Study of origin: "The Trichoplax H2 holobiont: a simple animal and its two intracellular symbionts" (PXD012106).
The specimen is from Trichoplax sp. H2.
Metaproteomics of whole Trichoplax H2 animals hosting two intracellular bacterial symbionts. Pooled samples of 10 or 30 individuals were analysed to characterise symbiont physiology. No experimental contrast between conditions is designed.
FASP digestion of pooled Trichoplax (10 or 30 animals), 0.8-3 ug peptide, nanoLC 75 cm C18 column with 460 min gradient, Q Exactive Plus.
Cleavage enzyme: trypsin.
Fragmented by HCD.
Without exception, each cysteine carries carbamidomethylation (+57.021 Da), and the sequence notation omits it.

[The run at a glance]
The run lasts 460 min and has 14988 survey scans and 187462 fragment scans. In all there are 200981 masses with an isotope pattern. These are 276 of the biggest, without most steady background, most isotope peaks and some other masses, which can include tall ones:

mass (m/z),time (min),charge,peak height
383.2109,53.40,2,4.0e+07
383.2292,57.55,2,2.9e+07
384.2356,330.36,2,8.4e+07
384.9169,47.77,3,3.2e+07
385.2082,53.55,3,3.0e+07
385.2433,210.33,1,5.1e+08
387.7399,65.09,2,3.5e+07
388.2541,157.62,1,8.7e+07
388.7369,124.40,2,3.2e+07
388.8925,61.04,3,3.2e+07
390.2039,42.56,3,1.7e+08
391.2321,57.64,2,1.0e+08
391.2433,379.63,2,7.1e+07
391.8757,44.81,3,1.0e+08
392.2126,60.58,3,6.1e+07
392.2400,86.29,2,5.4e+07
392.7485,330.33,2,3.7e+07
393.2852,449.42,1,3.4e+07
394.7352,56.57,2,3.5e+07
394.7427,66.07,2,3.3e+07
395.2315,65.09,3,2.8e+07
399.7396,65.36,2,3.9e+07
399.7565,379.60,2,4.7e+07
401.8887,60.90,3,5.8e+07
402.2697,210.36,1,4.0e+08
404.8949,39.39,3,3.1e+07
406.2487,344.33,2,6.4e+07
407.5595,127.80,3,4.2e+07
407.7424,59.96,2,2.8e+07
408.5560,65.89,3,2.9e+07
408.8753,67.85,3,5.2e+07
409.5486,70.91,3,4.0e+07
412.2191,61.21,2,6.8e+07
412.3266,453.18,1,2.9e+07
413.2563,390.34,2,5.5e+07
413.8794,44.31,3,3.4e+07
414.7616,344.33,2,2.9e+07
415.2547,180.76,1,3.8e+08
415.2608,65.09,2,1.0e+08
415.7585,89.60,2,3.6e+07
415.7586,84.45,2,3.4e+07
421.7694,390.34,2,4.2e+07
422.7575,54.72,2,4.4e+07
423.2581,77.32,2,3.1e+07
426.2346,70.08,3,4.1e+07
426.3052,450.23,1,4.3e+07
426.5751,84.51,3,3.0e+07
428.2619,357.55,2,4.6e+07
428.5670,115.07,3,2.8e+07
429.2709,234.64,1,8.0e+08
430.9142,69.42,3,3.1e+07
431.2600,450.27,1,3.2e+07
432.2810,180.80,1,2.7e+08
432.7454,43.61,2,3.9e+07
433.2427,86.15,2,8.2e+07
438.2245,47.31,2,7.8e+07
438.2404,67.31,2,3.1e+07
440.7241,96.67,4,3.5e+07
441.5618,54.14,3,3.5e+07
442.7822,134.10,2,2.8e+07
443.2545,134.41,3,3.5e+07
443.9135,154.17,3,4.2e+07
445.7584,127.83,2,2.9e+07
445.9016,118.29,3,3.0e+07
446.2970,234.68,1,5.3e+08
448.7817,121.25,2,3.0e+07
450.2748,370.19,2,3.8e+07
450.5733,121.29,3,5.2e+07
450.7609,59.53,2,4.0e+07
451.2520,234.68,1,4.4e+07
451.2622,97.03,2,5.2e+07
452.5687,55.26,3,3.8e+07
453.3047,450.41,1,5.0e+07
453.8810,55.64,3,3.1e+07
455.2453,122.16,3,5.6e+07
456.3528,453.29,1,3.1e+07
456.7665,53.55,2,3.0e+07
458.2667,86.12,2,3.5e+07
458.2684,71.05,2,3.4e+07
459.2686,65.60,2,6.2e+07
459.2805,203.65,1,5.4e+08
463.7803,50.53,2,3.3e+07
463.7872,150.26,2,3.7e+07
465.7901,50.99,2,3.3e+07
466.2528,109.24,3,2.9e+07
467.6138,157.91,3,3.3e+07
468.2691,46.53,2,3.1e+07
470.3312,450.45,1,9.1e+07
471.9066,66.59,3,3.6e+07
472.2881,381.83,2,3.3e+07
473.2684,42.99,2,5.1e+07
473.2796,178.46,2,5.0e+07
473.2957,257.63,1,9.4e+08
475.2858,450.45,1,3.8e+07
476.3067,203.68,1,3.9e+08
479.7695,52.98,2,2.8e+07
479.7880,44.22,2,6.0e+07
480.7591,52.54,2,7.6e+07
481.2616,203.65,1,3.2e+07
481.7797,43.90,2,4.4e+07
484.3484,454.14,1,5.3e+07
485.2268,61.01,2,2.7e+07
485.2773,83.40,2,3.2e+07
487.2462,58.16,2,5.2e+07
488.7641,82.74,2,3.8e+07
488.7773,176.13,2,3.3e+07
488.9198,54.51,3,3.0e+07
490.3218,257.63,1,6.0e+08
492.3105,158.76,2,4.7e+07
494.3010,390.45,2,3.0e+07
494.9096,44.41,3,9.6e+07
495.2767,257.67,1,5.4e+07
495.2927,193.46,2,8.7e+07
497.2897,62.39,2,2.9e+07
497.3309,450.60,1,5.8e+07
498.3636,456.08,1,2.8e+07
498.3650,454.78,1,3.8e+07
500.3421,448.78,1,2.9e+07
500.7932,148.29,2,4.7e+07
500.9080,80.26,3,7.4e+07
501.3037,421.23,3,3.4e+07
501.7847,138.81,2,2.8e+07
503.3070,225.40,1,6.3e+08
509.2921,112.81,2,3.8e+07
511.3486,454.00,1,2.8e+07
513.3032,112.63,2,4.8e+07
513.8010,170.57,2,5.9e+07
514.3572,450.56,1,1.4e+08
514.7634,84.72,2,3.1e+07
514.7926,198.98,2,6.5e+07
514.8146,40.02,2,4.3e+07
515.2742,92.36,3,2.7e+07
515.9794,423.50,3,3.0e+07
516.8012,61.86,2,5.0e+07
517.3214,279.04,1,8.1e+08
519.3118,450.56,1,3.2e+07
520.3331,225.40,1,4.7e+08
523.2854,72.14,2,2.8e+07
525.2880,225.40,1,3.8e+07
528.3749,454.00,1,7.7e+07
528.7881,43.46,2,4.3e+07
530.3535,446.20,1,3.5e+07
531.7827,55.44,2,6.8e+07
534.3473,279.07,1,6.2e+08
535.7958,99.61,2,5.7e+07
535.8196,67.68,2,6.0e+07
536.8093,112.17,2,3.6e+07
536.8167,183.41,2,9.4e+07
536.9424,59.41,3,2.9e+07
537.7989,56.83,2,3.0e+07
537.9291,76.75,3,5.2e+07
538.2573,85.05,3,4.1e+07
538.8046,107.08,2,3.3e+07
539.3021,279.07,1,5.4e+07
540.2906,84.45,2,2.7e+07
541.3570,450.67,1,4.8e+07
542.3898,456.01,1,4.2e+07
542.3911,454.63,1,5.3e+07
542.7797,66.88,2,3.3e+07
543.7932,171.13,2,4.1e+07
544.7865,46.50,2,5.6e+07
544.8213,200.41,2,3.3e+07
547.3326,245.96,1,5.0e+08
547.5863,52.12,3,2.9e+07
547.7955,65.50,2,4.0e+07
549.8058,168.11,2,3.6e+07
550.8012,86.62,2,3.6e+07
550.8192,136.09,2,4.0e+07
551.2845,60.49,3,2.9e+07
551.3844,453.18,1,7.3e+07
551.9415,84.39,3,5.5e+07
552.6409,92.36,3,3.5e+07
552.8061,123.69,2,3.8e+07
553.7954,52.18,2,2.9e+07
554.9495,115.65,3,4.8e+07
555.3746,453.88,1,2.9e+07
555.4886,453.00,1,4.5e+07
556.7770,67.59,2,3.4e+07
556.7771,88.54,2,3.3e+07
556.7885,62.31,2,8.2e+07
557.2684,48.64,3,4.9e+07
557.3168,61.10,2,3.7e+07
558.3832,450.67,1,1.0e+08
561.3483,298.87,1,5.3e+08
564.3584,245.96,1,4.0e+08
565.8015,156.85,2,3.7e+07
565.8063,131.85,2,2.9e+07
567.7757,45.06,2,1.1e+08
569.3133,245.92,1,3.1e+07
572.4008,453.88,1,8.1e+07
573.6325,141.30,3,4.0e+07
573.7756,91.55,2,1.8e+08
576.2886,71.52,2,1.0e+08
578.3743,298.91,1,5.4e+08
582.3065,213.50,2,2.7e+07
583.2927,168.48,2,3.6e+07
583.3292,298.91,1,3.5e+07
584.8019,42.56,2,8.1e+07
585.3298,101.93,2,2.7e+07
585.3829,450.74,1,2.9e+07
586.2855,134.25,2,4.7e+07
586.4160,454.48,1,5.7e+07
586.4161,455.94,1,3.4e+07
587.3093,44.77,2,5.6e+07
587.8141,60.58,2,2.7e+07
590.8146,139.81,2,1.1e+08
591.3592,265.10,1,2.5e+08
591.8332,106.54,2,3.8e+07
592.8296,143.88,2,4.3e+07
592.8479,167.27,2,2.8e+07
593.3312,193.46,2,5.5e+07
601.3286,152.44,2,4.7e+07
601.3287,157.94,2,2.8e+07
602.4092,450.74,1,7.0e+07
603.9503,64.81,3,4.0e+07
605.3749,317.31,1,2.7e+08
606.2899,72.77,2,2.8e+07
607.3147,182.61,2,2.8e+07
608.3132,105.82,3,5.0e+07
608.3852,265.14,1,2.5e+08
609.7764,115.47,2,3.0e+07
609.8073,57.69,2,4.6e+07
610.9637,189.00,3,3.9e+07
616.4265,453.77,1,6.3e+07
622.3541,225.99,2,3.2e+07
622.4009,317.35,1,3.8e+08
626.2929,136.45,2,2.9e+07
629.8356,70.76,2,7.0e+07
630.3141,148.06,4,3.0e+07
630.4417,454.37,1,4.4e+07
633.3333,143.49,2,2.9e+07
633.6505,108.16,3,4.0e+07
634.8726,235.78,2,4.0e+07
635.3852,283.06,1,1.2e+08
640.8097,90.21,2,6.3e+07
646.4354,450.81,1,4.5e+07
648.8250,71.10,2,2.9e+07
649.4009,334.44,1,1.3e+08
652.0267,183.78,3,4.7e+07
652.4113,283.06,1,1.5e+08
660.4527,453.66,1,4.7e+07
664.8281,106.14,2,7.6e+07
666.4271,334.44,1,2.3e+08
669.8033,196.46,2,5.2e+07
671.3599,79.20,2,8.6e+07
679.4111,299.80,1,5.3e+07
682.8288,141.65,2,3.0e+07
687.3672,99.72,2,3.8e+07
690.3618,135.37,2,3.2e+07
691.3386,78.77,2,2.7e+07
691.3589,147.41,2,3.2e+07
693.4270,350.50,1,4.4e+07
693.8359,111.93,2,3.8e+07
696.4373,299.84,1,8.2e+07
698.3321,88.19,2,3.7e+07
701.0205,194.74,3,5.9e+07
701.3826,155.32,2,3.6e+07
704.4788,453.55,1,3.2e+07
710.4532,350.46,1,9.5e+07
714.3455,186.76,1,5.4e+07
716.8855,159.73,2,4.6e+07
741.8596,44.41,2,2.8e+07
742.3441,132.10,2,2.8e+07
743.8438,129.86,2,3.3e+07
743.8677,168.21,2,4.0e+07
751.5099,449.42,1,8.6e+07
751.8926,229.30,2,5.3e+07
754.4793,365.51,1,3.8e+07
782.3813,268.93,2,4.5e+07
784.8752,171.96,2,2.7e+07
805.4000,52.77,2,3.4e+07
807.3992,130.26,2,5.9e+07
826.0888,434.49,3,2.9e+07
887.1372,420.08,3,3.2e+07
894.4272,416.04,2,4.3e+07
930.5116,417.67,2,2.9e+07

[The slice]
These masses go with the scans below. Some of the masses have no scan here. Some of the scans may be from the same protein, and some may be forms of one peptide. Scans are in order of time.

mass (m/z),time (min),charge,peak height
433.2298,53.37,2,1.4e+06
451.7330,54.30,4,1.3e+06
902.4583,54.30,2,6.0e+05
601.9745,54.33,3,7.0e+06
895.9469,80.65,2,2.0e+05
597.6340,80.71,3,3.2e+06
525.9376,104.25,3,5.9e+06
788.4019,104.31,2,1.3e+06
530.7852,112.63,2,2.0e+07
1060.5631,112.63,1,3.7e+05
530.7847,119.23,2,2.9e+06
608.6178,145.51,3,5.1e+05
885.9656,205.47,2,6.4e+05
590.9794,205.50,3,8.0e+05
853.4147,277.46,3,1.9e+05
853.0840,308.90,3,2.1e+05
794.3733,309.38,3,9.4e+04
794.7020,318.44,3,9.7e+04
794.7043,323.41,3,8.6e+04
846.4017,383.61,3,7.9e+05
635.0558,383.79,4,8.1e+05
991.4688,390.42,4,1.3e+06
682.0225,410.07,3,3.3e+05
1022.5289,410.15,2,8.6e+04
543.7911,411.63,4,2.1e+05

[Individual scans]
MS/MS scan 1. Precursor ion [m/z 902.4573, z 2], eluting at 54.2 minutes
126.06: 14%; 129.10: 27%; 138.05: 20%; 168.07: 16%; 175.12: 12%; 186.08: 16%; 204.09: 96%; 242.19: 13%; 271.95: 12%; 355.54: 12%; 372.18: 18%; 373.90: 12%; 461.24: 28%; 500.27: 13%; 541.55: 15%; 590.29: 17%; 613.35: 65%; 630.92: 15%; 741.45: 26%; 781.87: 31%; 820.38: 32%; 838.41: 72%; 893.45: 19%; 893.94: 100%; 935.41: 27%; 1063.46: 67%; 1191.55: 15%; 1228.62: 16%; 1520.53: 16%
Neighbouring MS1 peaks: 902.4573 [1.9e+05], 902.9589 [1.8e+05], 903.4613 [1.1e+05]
Putative peptide: KLEELKQDTEEANTR [99%]
Matched peaks:
- y1, 175.12
- b2, 242.19
- internal LEE, 372.18
- y4, 461.24
- b4, 500.27
- y5, 590.29
- b5, 613.35
- b6, 741.45
- y13^2, 781.87
- y7, 820.38
- y14^2, 838.41
- precursor-H2O^2, 893.45
- precursor-NH3^2, 893.94
- y8, 935.41
- y9, 1063.46
- y10, 1191.55

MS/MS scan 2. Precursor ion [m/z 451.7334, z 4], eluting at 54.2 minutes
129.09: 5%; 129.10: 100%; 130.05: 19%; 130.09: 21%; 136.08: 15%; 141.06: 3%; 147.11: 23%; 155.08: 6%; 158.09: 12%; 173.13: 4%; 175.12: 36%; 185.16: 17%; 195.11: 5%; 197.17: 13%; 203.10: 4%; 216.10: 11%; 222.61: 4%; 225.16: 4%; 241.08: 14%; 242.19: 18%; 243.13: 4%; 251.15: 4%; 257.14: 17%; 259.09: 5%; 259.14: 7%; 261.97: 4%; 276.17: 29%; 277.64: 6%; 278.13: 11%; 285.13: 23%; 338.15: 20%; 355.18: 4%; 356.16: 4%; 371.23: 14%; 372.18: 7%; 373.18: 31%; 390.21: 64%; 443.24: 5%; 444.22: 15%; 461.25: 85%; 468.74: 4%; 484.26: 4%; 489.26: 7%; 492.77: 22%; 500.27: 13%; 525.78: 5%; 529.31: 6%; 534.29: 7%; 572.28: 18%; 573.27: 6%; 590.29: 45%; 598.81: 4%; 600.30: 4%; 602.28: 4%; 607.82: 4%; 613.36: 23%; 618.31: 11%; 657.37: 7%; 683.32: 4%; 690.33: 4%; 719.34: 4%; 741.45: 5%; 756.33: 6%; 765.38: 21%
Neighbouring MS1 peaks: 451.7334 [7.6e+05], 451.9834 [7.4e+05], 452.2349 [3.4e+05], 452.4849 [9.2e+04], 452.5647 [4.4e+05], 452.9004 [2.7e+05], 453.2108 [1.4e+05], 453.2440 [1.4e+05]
Same neutral mass as scan 1, at another charge and at about the same time. The peaks in common include that scan's b2, b4, b5, b6, y1, y4 and y5.
Putative peptide: KLEELKQDTEEANTR [99%]
Matched peaks:
- y1-NH3, 158.09
- y1, 175.12
- internal NT, 216.10
- y4-NH3^2, 222.61
- b2-NH3, 225.16
- internal EE-H2O, 241.08
- b2, 242.19
- internal LE, 243.13
- internal EE, 259.09
- y2-NH3, 259.14
- y2, 276.17
- b3, 371.23
- y3-NH3, 373.18
- y3, 390.21
- y4-H2O, 443.24
- y4-NH3, 444.22
- y4, 461.25
- b8-NH3^2, 484.26
- b8^2, 492.77
- b4, 500.27
- b9-H2O^2, 534.29
- y5-H2O, 572.28
- y5-NH3, 573.27
- y5, 590.29
- b10-H2O^2, 598.81
- b10^2, 607.82
- b5, 613.36
- b6, 741.45

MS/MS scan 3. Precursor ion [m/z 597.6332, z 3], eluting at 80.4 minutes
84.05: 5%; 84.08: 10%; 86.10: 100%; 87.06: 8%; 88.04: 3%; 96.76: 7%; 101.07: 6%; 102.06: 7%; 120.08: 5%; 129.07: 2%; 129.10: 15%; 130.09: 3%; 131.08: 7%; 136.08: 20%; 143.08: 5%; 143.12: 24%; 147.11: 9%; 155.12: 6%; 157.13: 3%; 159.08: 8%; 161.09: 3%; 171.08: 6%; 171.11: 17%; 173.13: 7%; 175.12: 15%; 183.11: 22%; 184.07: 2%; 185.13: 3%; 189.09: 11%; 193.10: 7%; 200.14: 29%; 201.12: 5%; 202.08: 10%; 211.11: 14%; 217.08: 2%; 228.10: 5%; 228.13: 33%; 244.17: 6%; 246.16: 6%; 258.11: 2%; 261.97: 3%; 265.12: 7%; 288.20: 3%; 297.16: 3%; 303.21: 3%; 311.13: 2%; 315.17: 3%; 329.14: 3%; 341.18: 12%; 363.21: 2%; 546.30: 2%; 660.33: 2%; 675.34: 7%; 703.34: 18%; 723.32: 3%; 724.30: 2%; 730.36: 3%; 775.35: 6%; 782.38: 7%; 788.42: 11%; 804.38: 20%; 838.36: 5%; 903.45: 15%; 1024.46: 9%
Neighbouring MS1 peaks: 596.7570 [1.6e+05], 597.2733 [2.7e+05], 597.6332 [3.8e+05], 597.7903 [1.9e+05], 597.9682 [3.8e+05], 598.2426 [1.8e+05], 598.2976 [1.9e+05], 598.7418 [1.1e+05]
Putative peptide: LNSASTSNLDLENERK [99%]
Matched peaks:
- imm E-H2O, 84.05
- imm K-NH3, 84.08
- imm L/I, 86.10
- imm N, 87.06
- imm D, 88.04
- imm E, 102.06
- y1-H2O, 129.10
- y1-NH3, 130.09
- internal SA-CO, 131.08
- y1, 147.11
- internal SA, 159.08
- internal ST-CO, 161.09
- internal ST-H2O, 171.08
- internal NS-H2O, 184.07
- internal ST, 189.09
- a2, 200.14
- internal NS, 202.08
- b2-NH3, 211.11
- b2, 228.13
- b3-H2O, 297.16
- y2, 303.21
- b3, 315.17
- y4, 546.30
- y5, 675.34
- y12^2, 703.34
- y13-NH3^2, 730.36
- b8, 775.35
- y14^2, 782.38
- y6, 788.42
- y7, 903.45

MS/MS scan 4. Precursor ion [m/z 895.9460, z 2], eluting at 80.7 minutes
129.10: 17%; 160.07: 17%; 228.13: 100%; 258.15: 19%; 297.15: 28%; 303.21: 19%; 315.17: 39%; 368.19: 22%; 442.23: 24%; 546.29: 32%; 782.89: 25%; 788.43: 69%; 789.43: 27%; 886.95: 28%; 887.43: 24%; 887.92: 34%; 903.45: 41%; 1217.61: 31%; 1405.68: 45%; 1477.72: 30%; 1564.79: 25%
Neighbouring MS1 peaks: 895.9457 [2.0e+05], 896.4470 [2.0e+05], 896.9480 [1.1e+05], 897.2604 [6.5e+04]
The same neutral mass as scan 3, at another charge and at about the same time. Recurring here: that scan's b2, b3, y2, y4, y6 and y7.
Putative peptide: LNSASTSNLDLENERK [99%]
Matched peaks:
- y1-H2O, 129.10
- b2, 228.13
- b3-H2O, 297.15
- y2, 303.21
- b3, 315.17
- b4-H2O, 368.19
- y4, 546.29
- y6, 788.43
- precursor-H2O^2, 886.95
- precursor-NH3^2, 887.43
- y7, 903.45
- y10, 1217.61
- y12, 1405.68

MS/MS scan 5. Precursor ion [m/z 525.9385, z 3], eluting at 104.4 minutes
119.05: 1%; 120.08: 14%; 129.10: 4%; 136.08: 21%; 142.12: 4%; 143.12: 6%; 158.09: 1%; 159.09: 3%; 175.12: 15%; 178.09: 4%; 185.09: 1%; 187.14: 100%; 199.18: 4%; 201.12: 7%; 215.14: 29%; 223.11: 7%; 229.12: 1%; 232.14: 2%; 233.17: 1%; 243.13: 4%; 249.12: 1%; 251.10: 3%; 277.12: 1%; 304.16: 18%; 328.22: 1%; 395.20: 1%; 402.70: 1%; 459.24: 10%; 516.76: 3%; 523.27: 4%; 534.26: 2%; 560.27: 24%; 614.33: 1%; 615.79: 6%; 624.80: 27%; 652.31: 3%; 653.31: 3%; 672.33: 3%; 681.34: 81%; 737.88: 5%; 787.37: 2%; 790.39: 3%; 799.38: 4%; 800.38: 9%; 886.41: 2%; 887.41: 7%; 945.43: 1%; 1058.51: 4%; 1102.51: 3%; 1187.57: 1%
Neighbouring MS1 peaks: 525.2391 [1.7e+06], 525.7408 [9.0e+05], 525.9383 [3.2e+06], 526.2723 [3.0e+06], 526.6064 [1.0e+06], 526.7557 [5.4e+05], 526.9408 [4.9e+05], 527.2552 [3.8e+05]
Putative peptide: TLLESDLNRTEER [99%]
Matched peaks:
- y1-NH3, 158.09
- y1, 175.12
- a2, 187.14
- internal DL-CO, 201.12
- b2, 215.14
- internal DL, 229.12
- internal LE, 243.13
- y2, 304.16
- b3, 328.22
- y6^2, 402.70
- y7^2, 459.24
- y8^2, 516.76
- y4, 534.26
- y9^2, 560.27
- y10-H2O^2, 615.79
- y10^2, 624.80
- y11^2, 681.34
- y12^2, 737.88
- y6-NH3, 787.37
- y9-NH3, 1102.51
Probable second peptide in the scan: YSFEQYGR, charge 2, m/z 525.24; its peaks: y2 232.14, b2 251.10, y3 395.20, y5 652.31, y6 799.38, y7 886.41

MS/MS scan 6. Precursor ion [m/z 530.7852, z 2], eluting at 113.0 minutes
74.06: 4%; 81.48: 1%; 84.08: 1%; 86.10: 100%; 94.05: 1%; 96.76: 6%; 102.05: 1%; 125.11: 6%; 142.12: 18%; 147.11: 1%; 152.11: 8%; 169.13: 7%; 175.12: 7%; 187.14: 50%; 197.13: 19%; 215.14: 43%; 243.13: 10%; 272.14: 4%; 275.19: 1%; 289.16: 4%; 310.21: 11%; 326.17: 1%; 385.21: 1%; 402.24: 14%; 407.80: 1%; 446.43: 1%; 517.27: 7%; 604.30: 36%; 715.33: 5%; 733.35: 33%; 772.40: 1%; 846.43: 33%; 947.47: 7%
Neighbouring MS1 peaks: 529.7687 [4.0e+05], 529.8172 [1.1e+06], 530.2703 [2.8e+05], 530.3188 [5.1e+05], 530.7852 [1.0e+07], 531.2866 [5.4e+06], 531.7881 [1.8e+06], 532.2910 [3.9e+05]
Putative peptide: TLLESDLNR [98%]
Matched peaks:
- a1, 74.06
- imm L/I, 86.10
- imm E, 102.05
- y1, 175.12
- a2, 187.14
- b2-H2O, 197.13
- b2, 215.14
- internal LE, 243.13
- y2-NH3, 272.14
- y2, 289.16
- b3-H2O, 310.21
- y3, 402.24
- y4, 517.27
- y5, 604.30
- y6-H2O, 715.33
- y6, 733.35
- y7, 846.43

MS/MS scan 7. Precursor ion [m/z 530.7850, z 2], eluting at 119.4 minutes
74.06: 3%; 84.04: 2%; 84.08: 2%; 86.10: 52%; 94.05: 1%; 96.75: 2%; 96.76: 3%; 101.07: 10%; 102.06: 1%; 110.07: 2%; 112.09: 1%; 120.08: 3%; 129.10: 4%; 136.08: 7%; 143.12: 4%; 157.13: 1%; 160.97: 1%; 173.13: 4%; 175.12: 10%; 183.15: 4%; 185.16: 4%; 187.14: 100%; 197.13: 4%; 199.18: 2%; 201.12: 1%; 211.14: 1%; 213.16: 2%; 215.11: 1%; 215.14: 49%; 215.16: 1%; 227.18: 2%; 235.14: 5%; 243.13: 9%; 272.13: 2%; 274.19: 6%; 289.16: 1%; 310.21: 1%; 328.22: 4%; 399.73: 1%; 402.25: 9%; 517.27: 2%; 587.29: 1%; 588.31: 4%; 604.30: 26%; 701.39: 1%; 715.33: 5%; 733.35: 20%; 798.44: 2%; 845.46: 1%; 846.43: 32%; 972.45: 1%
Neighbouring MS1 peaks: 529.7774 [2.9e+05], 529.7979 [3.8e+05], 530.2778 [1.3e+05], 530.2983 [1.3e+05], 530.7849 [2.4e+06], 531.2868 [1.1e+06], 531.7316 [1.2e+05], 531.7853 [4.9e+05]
The same precursor as scan 6, but 6 min later. Shared peaks include scan 6's b2, y1, y2, y3, y4, y5, y6 and y7.
Putative peptide: TLLESDLNR [99%]
Matched peaks:
- a1, 74.06
- imm E-H2O, 84.04
- imm L/I, 86.10
- imm E, 102.06
- imm R-NH3, 112.09
- y1, 175.12
- a2, 187.14
- b2-H2O, 197.13
- internal LL-CO, 199.18
- b2, 215.14
- internal LL, 227.18
- internal LE, 243.13
- y2-NH3, 272.13
- y2, 289.16
- b3-H2O, 310.21
- b3, 328.22
- y3, 402.25
- y4, 517.27
- y5, 604.30
- y6-H2O, 715.33
- y6, 733.35
- y7, 846.43

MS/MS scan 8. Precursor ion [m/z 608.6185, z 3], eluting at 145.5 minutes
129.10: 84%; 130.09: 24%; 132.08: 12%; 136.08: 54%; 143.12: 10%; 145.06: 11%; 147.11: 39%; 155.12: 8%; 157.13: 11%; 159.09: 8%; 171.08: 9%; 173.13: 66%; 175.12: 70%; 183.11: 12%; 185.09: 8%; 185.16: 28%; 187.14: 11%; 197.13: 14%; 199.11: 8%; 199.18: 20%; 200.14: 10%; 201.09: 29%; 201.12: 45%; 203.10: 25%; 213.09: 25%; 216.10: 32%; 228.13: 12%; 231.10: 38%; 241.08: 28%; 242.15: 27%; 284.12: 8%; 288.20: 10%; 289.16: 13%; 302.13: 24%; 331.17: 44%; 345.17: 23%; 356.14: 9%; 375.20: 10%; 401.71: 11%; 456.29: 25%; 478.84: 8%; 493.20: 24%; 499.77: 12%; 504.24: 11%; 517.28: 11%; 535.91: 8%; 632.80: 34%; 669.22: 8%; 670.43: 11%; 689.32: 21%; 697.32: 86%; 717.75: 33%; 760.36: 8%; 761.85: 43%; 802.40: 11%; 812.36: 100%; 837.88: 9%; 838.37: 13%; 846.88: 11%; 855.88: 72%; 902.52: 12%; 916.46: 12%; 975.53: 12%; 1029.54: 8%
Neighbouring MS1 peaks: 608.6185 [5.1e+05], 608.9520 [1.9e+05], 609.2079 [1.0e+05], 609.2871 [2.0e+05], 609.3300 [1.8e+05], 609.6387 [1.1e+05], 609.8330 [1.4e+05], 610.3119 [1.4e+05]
Putative peptide: LSTEEAERQFEEAER [99%]
Matched peaks:
- a2, 173.13
- y1, 175.12
- b2-H2O, 183.11
- b2, 201.12
- y3, 375.20
- y4, 504.24
- y10^2, 632.80
- y11^2, 697.32
- y12^2, 761.85
- y13^2, 812.36
- y14-H2O^2, 846.88
- y14^2, 855.88

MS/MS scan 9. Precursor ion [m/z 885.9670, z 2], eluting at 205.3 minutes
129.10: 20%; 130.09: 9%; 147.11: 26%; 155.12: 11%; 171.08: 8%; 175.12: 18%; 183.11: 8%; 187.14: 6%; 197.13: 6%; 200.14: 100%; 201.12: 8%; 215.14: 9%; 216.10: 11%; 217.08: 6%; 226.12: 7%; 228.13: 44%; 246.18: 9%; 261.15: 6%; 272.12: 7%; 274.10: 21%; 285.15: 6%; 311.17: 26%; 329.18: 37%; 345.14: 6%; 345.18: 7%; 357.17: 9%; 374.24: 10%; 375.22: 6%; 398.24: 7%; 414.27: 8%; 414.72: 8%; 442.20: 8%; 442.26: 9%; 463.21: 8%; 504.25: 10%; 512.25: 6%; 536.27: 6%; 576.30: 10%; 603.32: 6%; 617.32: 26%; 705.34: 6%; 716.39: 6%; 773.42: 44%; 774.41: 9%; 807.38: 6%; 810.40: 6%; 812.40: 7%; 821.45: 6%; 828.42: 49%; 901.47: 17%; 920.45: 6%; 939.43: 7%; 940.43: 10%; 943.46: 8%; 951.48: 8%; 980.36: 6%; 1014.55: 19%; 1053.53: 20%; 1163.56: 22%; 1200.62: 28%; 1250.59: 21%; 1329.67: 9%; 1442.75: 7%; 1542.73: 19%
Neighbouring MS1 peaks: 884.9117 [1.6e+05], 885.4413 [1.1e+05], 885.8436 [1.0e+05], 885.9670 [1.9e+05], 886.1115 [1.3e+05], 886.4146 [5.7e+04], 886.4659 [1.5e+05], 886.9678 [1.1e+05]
Putative peptide: ITNLEGELQGVNENLK [99%]
Matched peaks:
- y1-H2O, 129.10
- y1-NH3, 130.09
- y1, 147.11
- a2, 187.14
- b2-H2O, 197.13
- b2, 215.14
- internal QGV, 285.15
- b3-H2O, 311.17
- b3, 329.18
- internal NLE, 357.17
- y3, 374.24
- internal LQGV, 398.24
- a4, 414.27
- b4, 442.26
- y5, 617.32
- y6, 716.39
- y7, 773.42
- y8, 901.47
- y9, 1014.55
- y11, 1200.62
- y12, 1329.67
- y13, 1442.75

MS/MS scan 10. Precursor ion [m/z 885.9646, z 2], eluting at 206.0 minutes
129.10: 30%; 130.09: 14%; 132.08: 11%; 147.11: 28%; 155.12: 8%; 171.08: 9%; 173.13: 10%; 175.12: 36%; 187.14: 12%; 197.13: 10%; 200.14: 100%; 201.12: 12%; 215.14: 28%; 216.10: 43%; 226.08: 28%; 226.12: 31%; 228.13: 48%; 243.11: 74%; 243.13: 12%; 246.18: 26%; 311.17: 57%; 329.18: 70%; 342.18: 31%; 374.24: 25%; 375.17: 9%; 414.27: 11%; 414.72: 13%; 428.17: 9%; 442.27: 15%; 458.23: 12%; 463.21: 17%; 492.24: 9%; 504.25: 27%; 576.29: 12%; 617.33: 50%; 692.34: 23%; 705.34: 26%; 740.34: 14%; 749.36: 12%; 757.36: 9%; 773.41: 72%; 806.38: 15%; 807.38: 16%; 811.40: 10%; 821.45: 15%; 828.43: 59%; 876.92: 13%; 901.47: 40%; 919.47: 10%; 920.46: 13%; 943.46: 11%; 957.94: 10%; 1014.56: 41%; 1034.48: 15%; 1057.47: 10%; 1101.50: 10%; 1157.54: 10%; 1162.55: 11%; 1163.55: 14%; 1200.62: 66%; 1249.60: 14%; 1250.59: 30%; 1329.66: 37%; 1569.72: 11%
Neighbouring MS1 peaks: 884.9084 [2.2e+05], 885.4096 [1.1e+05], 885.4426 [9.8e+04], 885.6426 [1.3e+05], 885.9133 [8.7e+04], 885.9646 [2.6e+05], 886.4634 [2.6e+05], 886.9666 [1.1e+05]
Same precursor as scan 9. The peaks in common include scan 9's y1, y3, y5, y7, y8, y9, y11 and y12.
Putative peptide: ITNLEGELQGVNENLK [99%]
Matched peaks:
- y1-H2O, 129.10
- y1-NH3, 130.09
- y1, 147.11
- a2, 187.14
- b2-H2O, 197.13
- b2, 215.14
- b3-H2O, 311.17
- b3, 329.18
- y3, 374.24
- a4, 414.27
- b4, 442.27
- internal TNLE, 458.23
- y5, 617.33
- b7-NH3, 740.34
- b7, 757.36
- y7, 773.41
- y8, 901.47
- y9, 1014.56
- y11, 1200.62
- y12, 1329.66

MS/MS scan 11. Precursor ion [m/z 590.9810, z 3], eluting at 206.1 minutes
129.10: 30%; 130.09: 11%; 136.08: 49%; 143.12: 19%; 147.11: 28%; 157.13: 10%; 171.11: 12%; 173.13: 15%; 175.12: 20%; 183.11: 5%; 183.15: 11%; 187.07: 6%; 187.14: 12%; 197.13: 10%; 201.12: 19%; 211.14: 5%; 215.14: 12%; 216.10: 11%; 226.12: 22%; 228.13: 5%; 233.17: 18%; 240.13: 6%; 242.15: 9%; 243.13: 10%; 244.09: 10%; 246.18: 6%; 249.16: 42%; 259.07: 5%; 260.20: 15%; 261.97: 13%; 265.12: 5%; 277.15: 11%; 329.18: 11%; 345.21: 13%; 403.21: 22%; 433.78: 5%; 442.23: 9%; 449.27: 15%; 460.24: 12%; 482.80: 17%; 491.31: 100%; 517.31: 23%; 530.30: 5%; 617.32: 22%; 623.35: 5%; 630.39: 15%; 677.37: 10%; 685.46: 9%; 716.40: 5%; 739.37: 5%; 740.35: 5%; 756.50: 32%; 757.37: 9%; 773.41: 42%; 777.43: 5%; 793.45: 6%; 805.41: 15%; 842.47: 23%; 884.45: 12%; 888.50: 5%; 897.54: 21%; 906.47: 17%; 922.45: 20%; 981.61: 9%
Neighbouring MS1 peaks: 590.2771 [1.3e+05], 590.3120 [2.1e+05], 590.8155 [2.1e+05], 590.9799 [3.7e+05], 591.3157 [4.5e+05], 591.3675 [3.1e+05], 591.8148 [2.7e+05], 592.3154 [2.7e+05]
Same neutral mass as scan 9, at another charge. The peaks in common include that scan's b2, b3, y1, y5, y6 and y7.
Putative peptide: ITNLEGELQGVNENLK [99%]
Matched peaks:
- y1-H2O, 129.10
- y1-NH3, 130.09
- y1, 147.11
- a2, 187.14
- b2-H2O, 197.13
- b2, 215.14
- y2, 260.20
- b3, 329.18
- y8-H2O^2, 442.23
- y5, 617.32
- y6, 716.40
- b7-H2O, 739.37
- b7, 757.37
- y7, 773.41
- y8-NH3, 884.45

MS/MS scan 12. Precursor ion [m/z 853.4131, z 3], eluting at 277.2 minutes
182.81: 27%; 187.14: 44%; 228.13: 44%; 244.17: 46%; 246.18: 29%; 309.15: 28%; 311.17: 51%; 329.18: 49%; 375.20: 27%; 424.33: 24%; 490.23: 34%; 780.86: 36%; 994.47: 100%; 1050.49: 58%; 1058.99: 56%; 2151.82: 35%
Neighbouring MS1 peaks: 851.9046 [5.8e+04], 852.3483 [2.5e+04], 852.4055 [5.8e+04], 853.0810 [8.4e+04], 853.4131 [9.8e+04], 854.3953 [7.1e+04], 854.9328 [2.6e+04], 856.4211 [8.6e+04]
Putative peptide: ITNLEGELQGVNEN[+0.9840]LKEADDAER [45%] / ITNLEGELQGVN[+0.9840]ENLKEADDAER [40%] / other [15%]
Matched peaks (top candidate):
- a2, 187.14
- internal NL, 228.13
- b3-H2O, 311.17
- b3, 329.18
- y3, 375.20
- y4, 490.23
- y14^2, 780.86
- y18^2, 994.47
- y19^2, 1058.99

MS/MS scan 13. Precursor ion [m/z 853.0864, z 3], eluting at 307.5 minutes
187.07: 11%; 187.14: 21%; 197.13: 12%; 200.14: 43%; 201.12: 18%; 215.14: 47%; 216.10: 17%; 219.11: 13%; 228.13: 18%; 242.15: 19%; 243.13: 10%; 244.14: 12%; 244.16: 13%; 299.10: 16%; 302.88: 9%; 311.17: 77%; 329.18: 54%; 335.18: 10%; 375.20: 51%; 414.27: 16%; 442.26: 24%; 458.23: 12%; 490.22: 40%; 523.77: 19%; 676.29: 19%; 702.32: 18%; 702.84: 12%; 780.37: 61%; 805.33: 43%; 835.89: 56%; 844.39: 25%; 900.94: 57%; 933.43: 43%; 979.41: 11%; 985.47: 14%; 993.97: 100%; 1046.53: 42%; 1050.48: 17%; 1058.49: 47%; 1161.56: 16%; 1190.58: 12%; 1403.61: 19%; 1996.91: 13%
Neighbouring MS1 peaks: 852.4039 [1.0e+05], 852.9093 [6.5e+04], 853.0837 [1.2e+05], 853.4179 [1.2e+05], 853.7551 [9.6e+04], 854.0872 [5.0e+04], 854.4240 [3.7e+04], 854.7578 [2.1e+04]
Against scan 11, this peptide measures about 786.32 Da heavier. Recurring here: that scan's b2 and b3. Moved by the same mass: scan 11's y1 to 933.43 (y8 here).
Putative peptide: ITNLEGELQGVNENLKEADDAER [99%]
Matched peaks:
- internal EG, 187.07
- a2, 187.14
- b2-H2O, 197.13
- internal NL-CO, 200.14
- b2, 215.14
- internal TN, 216.10
- internal NL, 228.13
- internal LQ, 242.15
- internal LE, 243.13
- b3-H2O, 311.17
- b3, 329.18
- y3, 375.20
- a4, 414.27
- b4, 442.26
- internal TNLE, 458.23
- y4, 490.22
- y9^2, 523.77
- y6, 676.29
- y12^2, 702.32
- y14^2, 780.37
- y7, 805.33
- y15-NH3^2, 835.89
- y15^2, 844.39
- y16^2, 900.94
- y8, 933.43
- y18-NH3^2, 985.47
- y18^2, 993.97
- y19^2, 1058.49

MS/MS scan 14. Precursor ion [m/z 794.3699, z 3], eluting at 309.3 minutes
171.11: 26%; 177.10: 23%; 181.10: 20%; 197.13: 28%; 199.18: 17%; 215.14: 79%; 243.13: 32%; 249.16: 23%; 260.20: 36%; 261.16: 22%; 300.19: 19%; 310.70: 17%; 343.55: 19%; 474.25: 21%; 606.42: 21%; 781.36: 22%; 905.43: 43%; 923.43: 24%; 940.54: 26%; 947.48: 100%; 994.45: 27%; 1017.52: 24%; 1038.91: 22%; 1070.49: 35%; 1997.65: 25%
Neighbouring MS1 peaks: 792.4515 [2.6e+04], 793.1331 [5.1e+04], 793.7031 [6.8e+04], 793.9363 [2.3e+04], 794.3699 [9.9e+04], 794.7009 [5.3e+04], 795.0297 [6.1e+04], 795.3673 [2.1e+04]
Putative peptide: LEDVDYADDERIDQIESDLK [60%] / other [40%]
Matched peaks:
- a2, 215.14
- b2, 243.13
- y2, 260.20
- y8^2, 474.25
- y15^2, 905.43
- y8, 947.48

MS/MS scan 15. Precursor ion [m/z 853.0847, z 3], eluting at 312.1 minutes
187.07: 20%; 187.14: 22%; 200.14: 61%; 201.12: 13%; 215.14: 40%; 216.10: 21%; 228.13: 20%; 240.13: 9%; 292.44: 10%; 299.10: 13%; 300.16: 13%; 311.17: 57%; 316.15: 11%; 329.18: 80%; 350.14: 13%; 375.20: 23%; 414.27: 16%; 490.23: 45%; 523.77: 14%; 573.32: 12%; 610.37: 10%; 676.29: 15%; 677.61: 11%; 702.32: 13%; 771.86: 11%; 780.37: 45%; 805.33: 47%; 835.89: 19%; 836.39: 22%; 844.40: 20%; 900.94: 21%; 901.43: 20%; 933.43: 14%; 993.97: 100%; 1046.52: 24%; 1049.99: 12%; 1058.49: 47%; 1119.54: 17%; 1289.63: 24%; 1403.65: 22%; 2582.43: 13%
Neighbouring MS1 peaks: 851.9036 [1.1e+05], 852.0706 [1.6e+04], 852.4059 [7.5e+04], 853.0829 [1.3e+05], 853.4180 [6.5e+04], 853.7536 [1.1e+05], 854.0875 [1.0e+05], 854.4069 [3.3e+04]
The same precursor as scan 13, but 5 min later. Shared peaks include scan 13's y7, y8, y12^2, y14^2, y15^2, y16^2, y18^2 and y19^2.
Putative peptide: ITNLEGELQGVNENLKEADDAER [99%]
Matched peaks:
- internal EG, 187.07
- a2, 187.14
- internal NL-CO, 200.14
- b2, 215.14
- internal TN, 216.10
- internal NL, 228.13
- internal LEG, 300.16
- b3-H2O, 311.17
- b3, 329.18
- y3, 375.20
- y4, 490.23
- y6, 676.29
- y12^2, 702.32
- y14-NH3^2, 771.86
- y14^2, 780.37
- y7, 805.33
- y15-NH3^2, 835.89
- y15-NH3^2 iso1, 836.39
- y15^2, 844.40
- y16^2, 900.94
- y8, 933.43
- y18^2, 993.97
- y9, 1046.52
- y19-NH3^2, 1049.99
- y19^2, 1058.49
- y12, 1403.65

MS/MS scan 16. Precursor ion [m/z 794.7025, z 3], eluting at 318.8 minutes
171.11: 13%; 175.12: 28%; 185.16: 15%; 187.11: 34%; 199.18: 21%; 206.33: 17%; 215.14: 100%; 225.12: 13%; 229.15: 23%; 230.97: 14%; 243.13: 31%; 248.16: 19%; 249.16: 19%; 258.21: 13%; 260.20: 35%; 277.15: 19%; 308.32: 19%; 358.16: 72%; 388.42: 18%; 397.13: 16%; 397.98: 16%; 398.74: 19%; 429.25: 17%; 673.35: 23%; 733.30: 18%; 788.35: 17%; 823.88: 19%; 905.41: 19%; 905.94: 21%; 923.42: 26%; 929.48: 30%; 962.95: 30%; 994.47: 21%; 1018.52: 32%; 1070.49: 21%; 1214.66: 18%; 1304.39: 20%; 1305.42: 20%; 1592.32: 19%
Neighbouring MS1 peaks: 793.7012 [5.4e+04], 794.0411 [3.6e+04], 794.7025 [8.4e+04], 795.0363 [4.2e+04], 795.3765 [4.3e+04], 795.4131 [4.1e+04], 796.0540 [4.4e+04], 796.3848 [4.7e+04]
Putative peptide: LEDVDYADDERIDQIESDLK at M+1 [90%]
Matched peaks:
- a2, 215.14
- b2-H2O, 225.12
- b2, 243.13
- y2, 260.20
- b3, 358.16
- y11^2, 673.35
- b7-H2O, 788.35
- y14^2, 823.88
- y15^2, 905.41
- y16^2, 962.95

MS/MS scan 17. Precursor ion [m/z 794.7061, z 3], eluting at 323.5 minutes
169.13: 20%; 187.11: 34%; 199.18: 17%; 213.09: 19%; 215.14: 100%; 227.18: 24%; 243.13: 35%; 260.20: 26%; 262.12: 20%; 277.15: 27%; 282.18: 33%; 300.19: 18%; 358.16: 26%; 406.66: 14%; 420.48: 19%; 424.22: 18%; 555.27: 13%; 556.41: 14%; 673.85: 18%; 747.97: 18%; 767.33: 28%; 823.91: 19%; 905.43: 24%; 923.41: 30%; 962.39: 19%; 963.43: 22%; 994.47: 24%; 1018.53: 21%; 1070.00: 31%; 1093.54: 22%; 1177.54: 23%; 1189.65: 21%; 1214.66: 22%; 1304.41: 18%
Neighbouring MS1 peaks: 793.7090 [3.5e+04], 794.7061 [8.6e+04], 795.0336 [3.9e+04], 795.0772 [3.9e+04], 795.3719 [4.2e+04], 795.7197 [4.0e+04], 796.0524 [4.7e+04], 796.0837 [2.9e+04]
Putative peptide: LEDVDYADDERIDQIESDLK at M+1 [90%]
Matched peaks:
- a2, 215.14
- b2, 243.13
- y2, 260.20
- b3, 358.16
- y14^2, 823.91
- y15^2, 905.43
- y18^2, 1070.00

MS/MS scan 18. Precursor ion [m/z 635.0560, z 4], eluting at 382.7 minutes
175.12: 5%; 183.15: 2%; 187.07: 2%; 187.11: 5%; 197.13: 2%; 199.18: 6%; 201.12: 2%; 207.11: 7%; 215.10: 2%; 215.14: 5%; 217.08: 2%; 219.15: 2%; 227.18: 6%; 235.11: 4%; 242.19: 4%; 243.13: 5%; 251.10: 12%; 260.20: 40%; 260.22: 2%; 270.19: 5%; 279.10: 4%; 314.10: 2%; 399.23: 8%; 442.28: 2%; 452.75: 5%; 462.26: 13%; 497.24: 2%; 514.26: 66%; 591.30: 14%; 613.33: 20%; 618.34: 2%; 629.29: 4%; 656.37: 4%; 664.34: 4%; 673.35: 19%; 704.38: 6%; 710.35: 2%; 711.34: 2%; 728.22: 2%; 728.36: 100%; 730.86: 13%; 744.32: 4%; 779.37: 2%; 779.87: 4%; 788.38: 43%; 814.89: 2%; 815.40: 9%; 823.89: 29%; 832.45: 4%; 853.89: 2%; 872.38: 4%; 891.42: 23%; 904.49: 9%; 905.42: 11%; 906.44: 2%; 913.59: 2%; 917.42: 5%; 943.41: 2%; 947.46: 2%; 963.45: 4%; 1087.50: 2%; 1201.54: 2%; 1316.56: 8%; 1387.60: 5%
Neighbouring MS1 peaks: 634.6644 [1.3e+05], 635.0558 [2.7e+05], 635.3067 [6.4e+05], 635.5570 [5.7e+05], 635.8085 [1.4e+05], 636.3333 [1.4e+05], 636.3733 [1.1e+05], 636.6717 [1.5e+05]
Putative peptide: RLEDVDYADDERIDQIESDLK [99%]
Matched peaks:
- internal AD, 187.07
- internal DV-CO, 187.11
- internal YA-CO, 207.11
- internal DV, 215.10
- internal LE-CO, 215.14
- internal ES, 217.08
- internal YA, 235.11
- y2-H2O, 242.19
- internal LE, 243.13
- internal DY-CO, 251.10
- y2, 260.20
- b2, 270.19
- internal DY, 279.10
- b3, 399.23
- y4, 462.26
- b4-NH3, 497.24
- b4, 514.26
- y5, 591.30
- b5, 613.33
- y11-H2O^2, 664.34
- y11^2, 673.35
- y6, 704.38
- b6-H2O, 710.35
- b6-NH3, 711.34
- b6, 728.36
- y12^2, 730.86
- y13-H2O^2, 779.37
- y13-NH3^2, 779.87
- y13^2, 788.38
- y14-H2O^2, 814.89
- y14^2, 823.89
- y7, 832.45
- b7, 891.42
- y15^2, 905.42
- b15^2, 917.42
- y8, 947.46

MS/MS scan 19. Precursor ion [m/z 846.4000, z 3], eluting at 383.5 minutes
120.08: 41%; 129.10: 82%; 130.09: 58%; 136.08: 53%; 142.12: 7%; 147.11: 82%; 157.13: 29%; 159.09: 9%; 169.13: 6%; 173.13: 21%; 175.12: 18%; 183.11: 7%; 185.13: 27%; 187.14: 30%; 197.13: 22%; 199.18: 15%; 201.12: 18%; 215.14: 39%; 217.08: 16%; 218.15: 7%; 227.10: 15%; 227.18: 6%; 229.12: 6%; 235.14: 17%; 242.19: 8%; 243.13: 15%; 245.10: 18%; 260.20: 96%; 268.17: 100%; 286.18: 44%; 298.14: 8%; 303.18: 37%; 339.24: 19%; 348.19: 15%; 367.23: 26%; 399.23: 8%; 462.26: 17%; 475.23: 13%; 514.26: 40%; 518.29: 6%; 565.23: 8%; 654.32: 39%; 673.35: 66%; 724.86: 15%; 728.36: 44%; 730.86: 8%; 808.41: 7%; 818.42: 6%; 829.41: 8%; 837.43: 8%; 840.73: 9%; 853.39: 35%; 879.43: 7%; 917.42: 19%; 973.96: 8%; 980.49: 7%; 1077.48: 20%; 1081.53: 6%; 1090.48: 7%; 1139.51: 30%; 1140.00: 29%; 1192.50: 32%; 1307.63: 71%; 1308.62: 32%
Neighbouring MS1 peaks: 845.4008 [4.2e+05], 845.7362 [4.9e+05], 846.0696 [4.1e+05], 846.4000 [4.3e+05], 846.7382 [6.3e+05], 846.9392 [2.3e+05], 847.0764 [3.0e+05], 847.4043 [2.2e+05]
The same neutral mass as scan 18, in a different charge state. The peaks in common include that scan's b3, b4, b6, b15^2, y2, y4, y11^2 and y12^2.
Putative peptide: RLEDVDYADDERIDQIESDLK [90%]
Matched peaks:
- y1-H2O, 129.10
- y1-NH3, 130.09
- imm Y, 136.08
- y1, 147.11
- y2-H2O, 242.19
- y2, 260.20
- b3, 399.23
- y4, 462.26
- b4, 514.26
- y11^2, 673.35
- b6, 728.36
- y12^2, 730.86
- precursor-NH3^3, 840.73
- b14^2, 853.39
- b15^2, 917.42
- b16^2, 973.96
- b9, 1077.48
- b19^2, 1139.51
- b10, 1192.50

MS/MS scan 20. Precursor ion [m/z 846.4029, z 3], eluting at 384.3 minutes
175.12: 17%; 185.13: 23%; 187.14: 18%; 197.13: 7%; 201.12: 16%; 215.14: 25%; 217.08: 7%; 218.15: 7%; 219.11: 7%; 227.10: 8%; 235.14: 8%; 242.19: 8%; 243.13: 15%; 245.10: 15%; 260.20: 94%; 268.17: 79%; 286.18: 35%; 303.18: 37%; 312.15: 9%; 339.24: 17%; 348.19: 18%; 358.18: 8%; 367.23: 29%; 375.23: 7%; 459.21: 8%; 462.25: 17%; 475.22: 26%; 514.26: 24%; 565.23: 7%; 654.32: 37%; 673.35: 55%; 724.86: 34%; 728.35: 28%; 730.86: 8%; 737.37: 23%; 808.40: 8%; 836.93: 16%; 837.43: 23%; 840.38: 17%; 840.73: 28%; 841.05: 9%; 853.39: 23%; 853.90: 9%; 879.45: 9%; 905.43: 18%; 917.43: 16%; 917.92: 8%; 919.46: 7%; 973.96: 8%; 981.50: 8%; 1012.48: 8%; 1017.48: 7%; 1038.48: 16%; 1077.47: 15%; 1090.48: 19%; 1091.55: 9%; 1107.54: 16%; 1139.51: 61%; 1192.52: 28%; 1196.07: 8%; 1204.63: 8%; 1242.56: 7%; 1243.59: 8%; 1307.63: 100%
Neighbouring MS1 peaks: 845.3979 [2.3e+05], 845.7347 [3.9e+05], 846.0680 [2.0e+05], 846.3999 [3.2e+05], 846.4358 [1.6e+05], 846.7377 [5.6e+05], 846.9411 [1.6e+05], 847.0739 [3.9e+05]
Same neutral mass as scan 18, in a different charge state, but 2 min later. Shared peaks include scan 18's b4, b6, b15^2, y2, y4, y11^2, y12^2 and y15^2.
Putative peptide: RLEDVDYADDERIDQIESDLK [99%]
Matched peaks:
- y2-H2O, 242.19
- y2, 260.20
- y3, 375.23
- y4, 462.25
- b4, 514.26
- y11^2, 673.35
- b6, 728.35
- y12^2, 730.86
- precursor-NH3^3, 840.73
- b14^2, 853.39
- y15^2, 905.43
- b15^2, 917.43
- b16^2, 973.96
- y17^2, 1012.48
- b17^2, 1038.48
- b9, 1077.47
- b19^2, 1139.51
- b10, 1192.52
- b20^2, 1196.07

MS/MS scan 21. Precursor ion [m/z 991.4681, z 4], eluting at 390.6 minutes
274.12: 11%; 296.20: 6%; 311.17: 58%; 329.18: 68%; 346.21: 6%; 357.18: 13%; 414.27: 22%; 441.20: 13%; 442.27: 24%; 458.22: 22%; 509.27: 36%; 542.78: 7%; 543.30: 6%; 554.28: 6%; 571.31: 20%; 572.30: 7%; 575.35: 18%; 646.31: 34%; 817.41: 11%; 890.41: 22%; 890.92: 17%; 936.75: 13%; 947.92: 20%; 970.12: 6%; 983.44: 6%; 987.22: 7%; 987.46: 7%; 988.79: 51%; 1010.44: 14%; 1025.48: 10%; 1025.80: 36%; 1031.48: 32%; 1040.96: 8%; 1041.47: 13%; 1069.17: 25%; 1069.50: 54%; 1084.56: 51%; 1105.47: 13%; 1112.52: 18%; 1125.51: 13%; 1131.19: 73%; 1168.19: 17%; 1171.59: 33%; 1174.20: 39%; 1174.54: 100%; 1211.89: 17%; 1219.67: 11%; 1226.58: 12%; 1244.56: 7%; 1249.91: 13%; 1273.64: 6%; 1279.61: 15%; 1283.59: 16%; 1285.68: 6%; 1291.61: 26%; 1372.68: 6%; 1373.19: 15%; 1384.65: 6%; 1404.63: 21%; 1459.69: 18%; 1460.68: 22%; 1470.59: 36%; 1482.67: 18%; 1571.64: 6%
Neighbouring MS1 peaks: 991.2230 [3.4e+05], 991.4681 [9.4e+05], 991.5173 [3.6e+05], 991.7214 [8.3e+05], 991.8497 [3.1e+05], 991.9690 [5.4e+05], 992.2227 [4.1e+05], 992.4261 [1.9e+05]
Putative peptide: ITNLEGELQGVNENLKEADDAERIANDQEEDYQAK at M+1 [85%] / other [15%]
Matched peaks:
- b3-H2O, 311.17
- b3, 329.18
- y3, 346.21
- internal NLE, 357.18
- a4, 414.27
- b4, 442.27
- internal TNLE, 458.22
- y4, 509.27
- b5-NH3, 554.28
- b5, 571.31
- y15^2, 890.41
- y24^3, 936.75
- y16^2, 947.92
- y26^3, 988.79
- y8, 1010.44
- y27^3, 1031.48
- y18^2, 1040.96
- y18^2 iso1, 1041.47
- y28^3, 1069.17
- y19^2, 1105.47
- y30^3, 1131.19
- y31^3, 1174.20
- y31^3 iso1, 1174.54
- y32^3, 1211.89
- y33^3, 1249.91
- y34^3, 1283.59
- y24^2, 1404.63
- y26^2, 1482.67

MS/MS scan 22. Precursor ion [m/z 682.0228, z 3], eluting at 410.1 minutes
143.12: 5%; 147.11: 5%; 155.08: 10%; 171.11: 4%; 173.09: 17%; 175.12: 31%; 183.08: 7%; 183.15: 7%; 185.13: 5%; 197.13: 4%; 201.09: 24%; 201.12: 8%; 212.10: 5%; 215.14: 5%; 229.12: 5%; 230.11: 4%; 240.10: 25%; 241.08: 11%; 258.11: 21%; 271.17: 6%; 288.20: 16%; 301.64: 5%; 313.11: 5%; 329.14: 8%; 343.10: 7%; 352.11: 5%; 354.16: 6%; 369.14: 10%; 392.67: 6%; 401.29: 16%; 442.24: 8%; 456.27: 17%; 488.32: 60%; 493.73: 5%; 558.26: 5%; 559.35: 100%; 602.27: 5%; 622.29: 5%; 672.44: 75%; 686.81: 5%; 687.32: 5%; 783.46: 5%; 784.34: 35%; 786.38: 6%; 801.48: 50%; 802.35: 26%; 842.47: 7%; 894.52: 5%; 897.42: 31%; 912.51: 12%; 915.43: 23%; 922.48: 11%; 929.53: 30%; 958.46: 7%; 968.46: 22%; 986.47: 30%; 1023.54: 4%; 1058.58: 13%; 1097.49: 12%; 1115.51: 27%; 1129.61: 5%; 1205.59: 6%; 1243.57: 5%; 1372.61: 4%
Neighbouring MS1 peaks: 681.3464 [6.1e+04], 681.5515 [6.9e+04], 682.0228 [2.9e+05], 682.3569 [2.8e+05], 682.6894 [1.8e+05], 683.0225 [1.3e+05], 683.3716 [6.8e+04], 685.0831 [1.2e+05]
Putative peptide: EACGRLDIAEQELASLIR [99%]
Matched peaks:
- a2, 173.09
- y1, 175.12
- b2-H2O, 183.08
- internal IA, 185.13
- b2, 201.09
- internal SL, 201.12
- internal LD, 229.12
- internal EQ-CO, 230.11
- internal EQ-H2O, 240.10
- internal EQ, 258.11
- y2-NH3, 271.17
- y2, 288.20
- internal AEQ, 329.14
- b3-H2O, 343.10
- b7-H2O^2, 392.67
- y3, 401.29
- internal GRLD, 442.24
- y8-H2O^2, 456.27
- y4, 488.32
- b9^2, 493.73
- b10^2, 558.26
- y5, 559.35
- b11^2, 622.29
- y6, 672.44
- b12^2, 686.81
- b6, 687.32
- y7-H2O, 783.46
- b7-H2O, 784.34
- y7, 801.48
- b7, 802.35
- y15^2, 842.47
- b8-H2O, 897.42
- y8-NH3, 912.51
- b8, 915.43
- y16^2, 922.48
- y8, 929.53
- b9-H2O, 968.46
- b9, 986.47
- y9, 1058.58
- b10-H2O, 1097.49
- b10, 1115.51
- y10, 1129.61
- b11, 1243.57
- b12, 1372.61

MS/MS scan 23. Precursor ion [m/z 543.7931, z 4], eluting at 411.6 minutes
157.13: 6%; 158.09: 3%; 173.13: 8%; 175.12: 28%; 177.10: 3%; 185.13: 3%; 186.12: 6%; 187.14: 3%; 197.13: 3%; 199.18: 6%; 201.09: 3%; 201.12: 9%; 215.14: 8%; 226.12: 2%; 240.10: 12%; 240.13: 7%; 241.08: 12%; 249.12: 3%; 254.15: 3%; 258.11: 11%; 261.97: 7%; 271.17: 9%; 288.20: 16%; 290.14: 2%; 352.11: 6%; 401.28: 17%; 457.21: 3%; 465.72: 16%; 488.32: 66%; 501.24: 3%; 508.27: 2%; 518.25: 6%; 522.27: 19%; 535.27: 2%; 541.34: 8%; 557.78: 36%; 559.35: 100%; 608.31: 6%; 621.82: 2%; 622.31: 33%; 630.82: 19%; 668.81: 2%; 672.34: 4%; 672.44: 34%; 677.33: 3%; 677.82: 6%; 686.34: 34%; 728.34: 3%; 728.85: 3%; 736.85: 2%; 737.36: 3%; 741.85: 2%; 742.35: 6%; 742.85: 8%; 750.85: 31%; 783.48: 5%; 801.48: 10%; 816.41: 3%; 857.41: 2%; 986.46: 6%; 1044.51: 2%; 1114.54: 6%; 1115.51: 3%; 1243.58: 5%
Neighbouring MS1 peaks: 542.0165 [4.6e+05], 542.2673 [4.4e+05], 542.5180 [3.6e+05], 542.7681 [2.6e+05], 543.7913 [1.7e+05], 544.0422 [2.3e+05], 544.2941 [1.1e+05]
Against scan 22, the neutral mass is about 128.10 Da heavier. The peaks in common include that scan's y1, y2, y3, y4, y5, y6 and y7. Shifted by that mass, divided by the ion's charge: scan 22's b9^2 to 557.78 (b10^2 here), b10^2 to 622.31 (b11^2 here), b11^2 to 686.34 (b12^2 here), b12^2 to 750.85 (b13^2 here).
Putative peptide: KEACGRLDIAEQELASLIR [99%]
Matched peaks:
- internal IA-CO, 157.13
- y1-NH3, 158.09
- internal SL-CO, 173.13
- y1, 175.12
- internal IA, 185.13
- internal EA, 201.09
- internal SL, 201.12
- internal EQ-H2O, 240.10
- b2-H2O, 240.13
- internal EQ, 258.11
- y2-NH3, 271.17
- y2, 288.20
- y3, 401.28
- b8-NH3^2, 457.21
- b8^2, 465.72
- y4, 488.32
- b9^2, 522.27
- y5-H2O, 541.34
- b10^2, 557.78
- y5, 559.35
- b11^2, 622.31
- y6, 672.44
- b12-H2O^2, 677.33
- b12-NH3^2, 677.82
- b12^2, 686.34
- b13-H2O^2, 741.85
- b13-NH3^2, 742.35
- b13-NH3^2 iso1, 742.85
- b13^2, 750.85
- y7, 801.48

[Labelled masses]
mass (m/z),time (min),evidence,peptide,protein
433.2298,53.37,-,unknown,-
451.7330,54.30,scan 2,KLEELKQDTEEANTR,Tropomyosin (B3RL32)
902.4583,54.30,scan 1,KLEELKQDTEEANTR,Tropomyosin (B3RL32)
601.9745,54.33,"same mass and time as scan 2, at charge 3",KLEELKQDTEEANTR,Tropomyosin (B3RL32)
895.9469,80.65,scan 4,LNSASTSNLDLENERK,Tropomyosin (B3RL32)
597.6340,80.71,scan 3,LNSASTSNLDLENERK,Tropomyosin (B3RL32)
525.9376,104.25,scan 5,TLLESDLNRTEER,Tropomyosin (B3RL32)
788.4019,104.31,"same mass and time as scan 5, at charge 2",TLLESDLNRTEER,Tropomyosin (B3RL32)
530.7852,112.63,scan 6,TLLESDLNR,Tropomyosin (B3RL32)
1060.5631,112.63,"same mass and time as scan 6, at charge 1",TLLESDLNR,Tropomyosin (B3RL32)
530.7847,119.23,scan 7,TLLESDLNR,Tropomyosin (B3RL32)
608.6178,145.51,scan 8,LSTEEAERQFEEAER,Tropomyosin (B3RL32)
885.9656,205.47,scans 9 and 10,ITNLEGELQGVNENLK,Tropomyosin (B3RL32)
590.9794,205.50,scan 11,ITNLEGELQGVNENLK,Tropomyosin (B3RL32)
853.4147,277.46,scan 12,ITNLEGELQGVNEN[+0.9840]LKEADDAER (site uncertain),Tropomyosin (B3RL32)
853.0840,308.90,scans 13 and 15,ITNLEGELQGVNENLKEADDAER,Tropomyosin (B3RL32)
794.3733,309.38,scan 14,LEDVDYADDERIDQIESDLK (uncertain),"Tropomyosin (B3RL32), if the peptide is right"
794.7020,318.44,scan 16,LEDVDYADDERIDQIESDLK at M+1,Tropomyosin (B3RL32)
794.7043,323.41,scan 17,LEDVDYADDERIDQIESDLK at M+1,Tropomyosin (B3RL32)
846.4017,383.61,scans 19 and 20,RLEDVDYADDERIDQIESDLK,Tropomyosin (B3RL32)
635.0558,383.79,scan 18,RLEDVDYADDERIDQIESDLK,Tropomyosin (B3RL32)
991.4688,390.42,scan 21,ITNLEGELQGVNENLKEADDAERIANDQEEDYQAK at M+1,Tropomyosin (B3RL32)
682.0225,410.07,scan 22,EACGRLDIAEQELASLIR,Tropomyosin (B3RL32)
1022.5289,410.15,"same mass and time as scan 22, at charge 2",EACGRLDIAEQELASLIR,Tropomyosin (B3RL32)
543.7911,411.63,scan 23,KEACGRLDIAEQELASLIR,Tropomyosin (B3RL32)

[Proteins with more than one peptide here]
- Scans 1, 2, 3, 4, 5, 6, 7, 8, 9, 10, 11, 12, 13, 15, 16, 17, 18, 19, 20, 21, 22 and 23: 12 peptides of Tropomyosin (TRIADDRAFT_51860, B3RL32, Trichoplax adhaerens). These scans cover residues 10-24, 33-51, 54-66, 74-110, 114-128 and 151-185 of its 245 residues. Scan 14 may belong here too.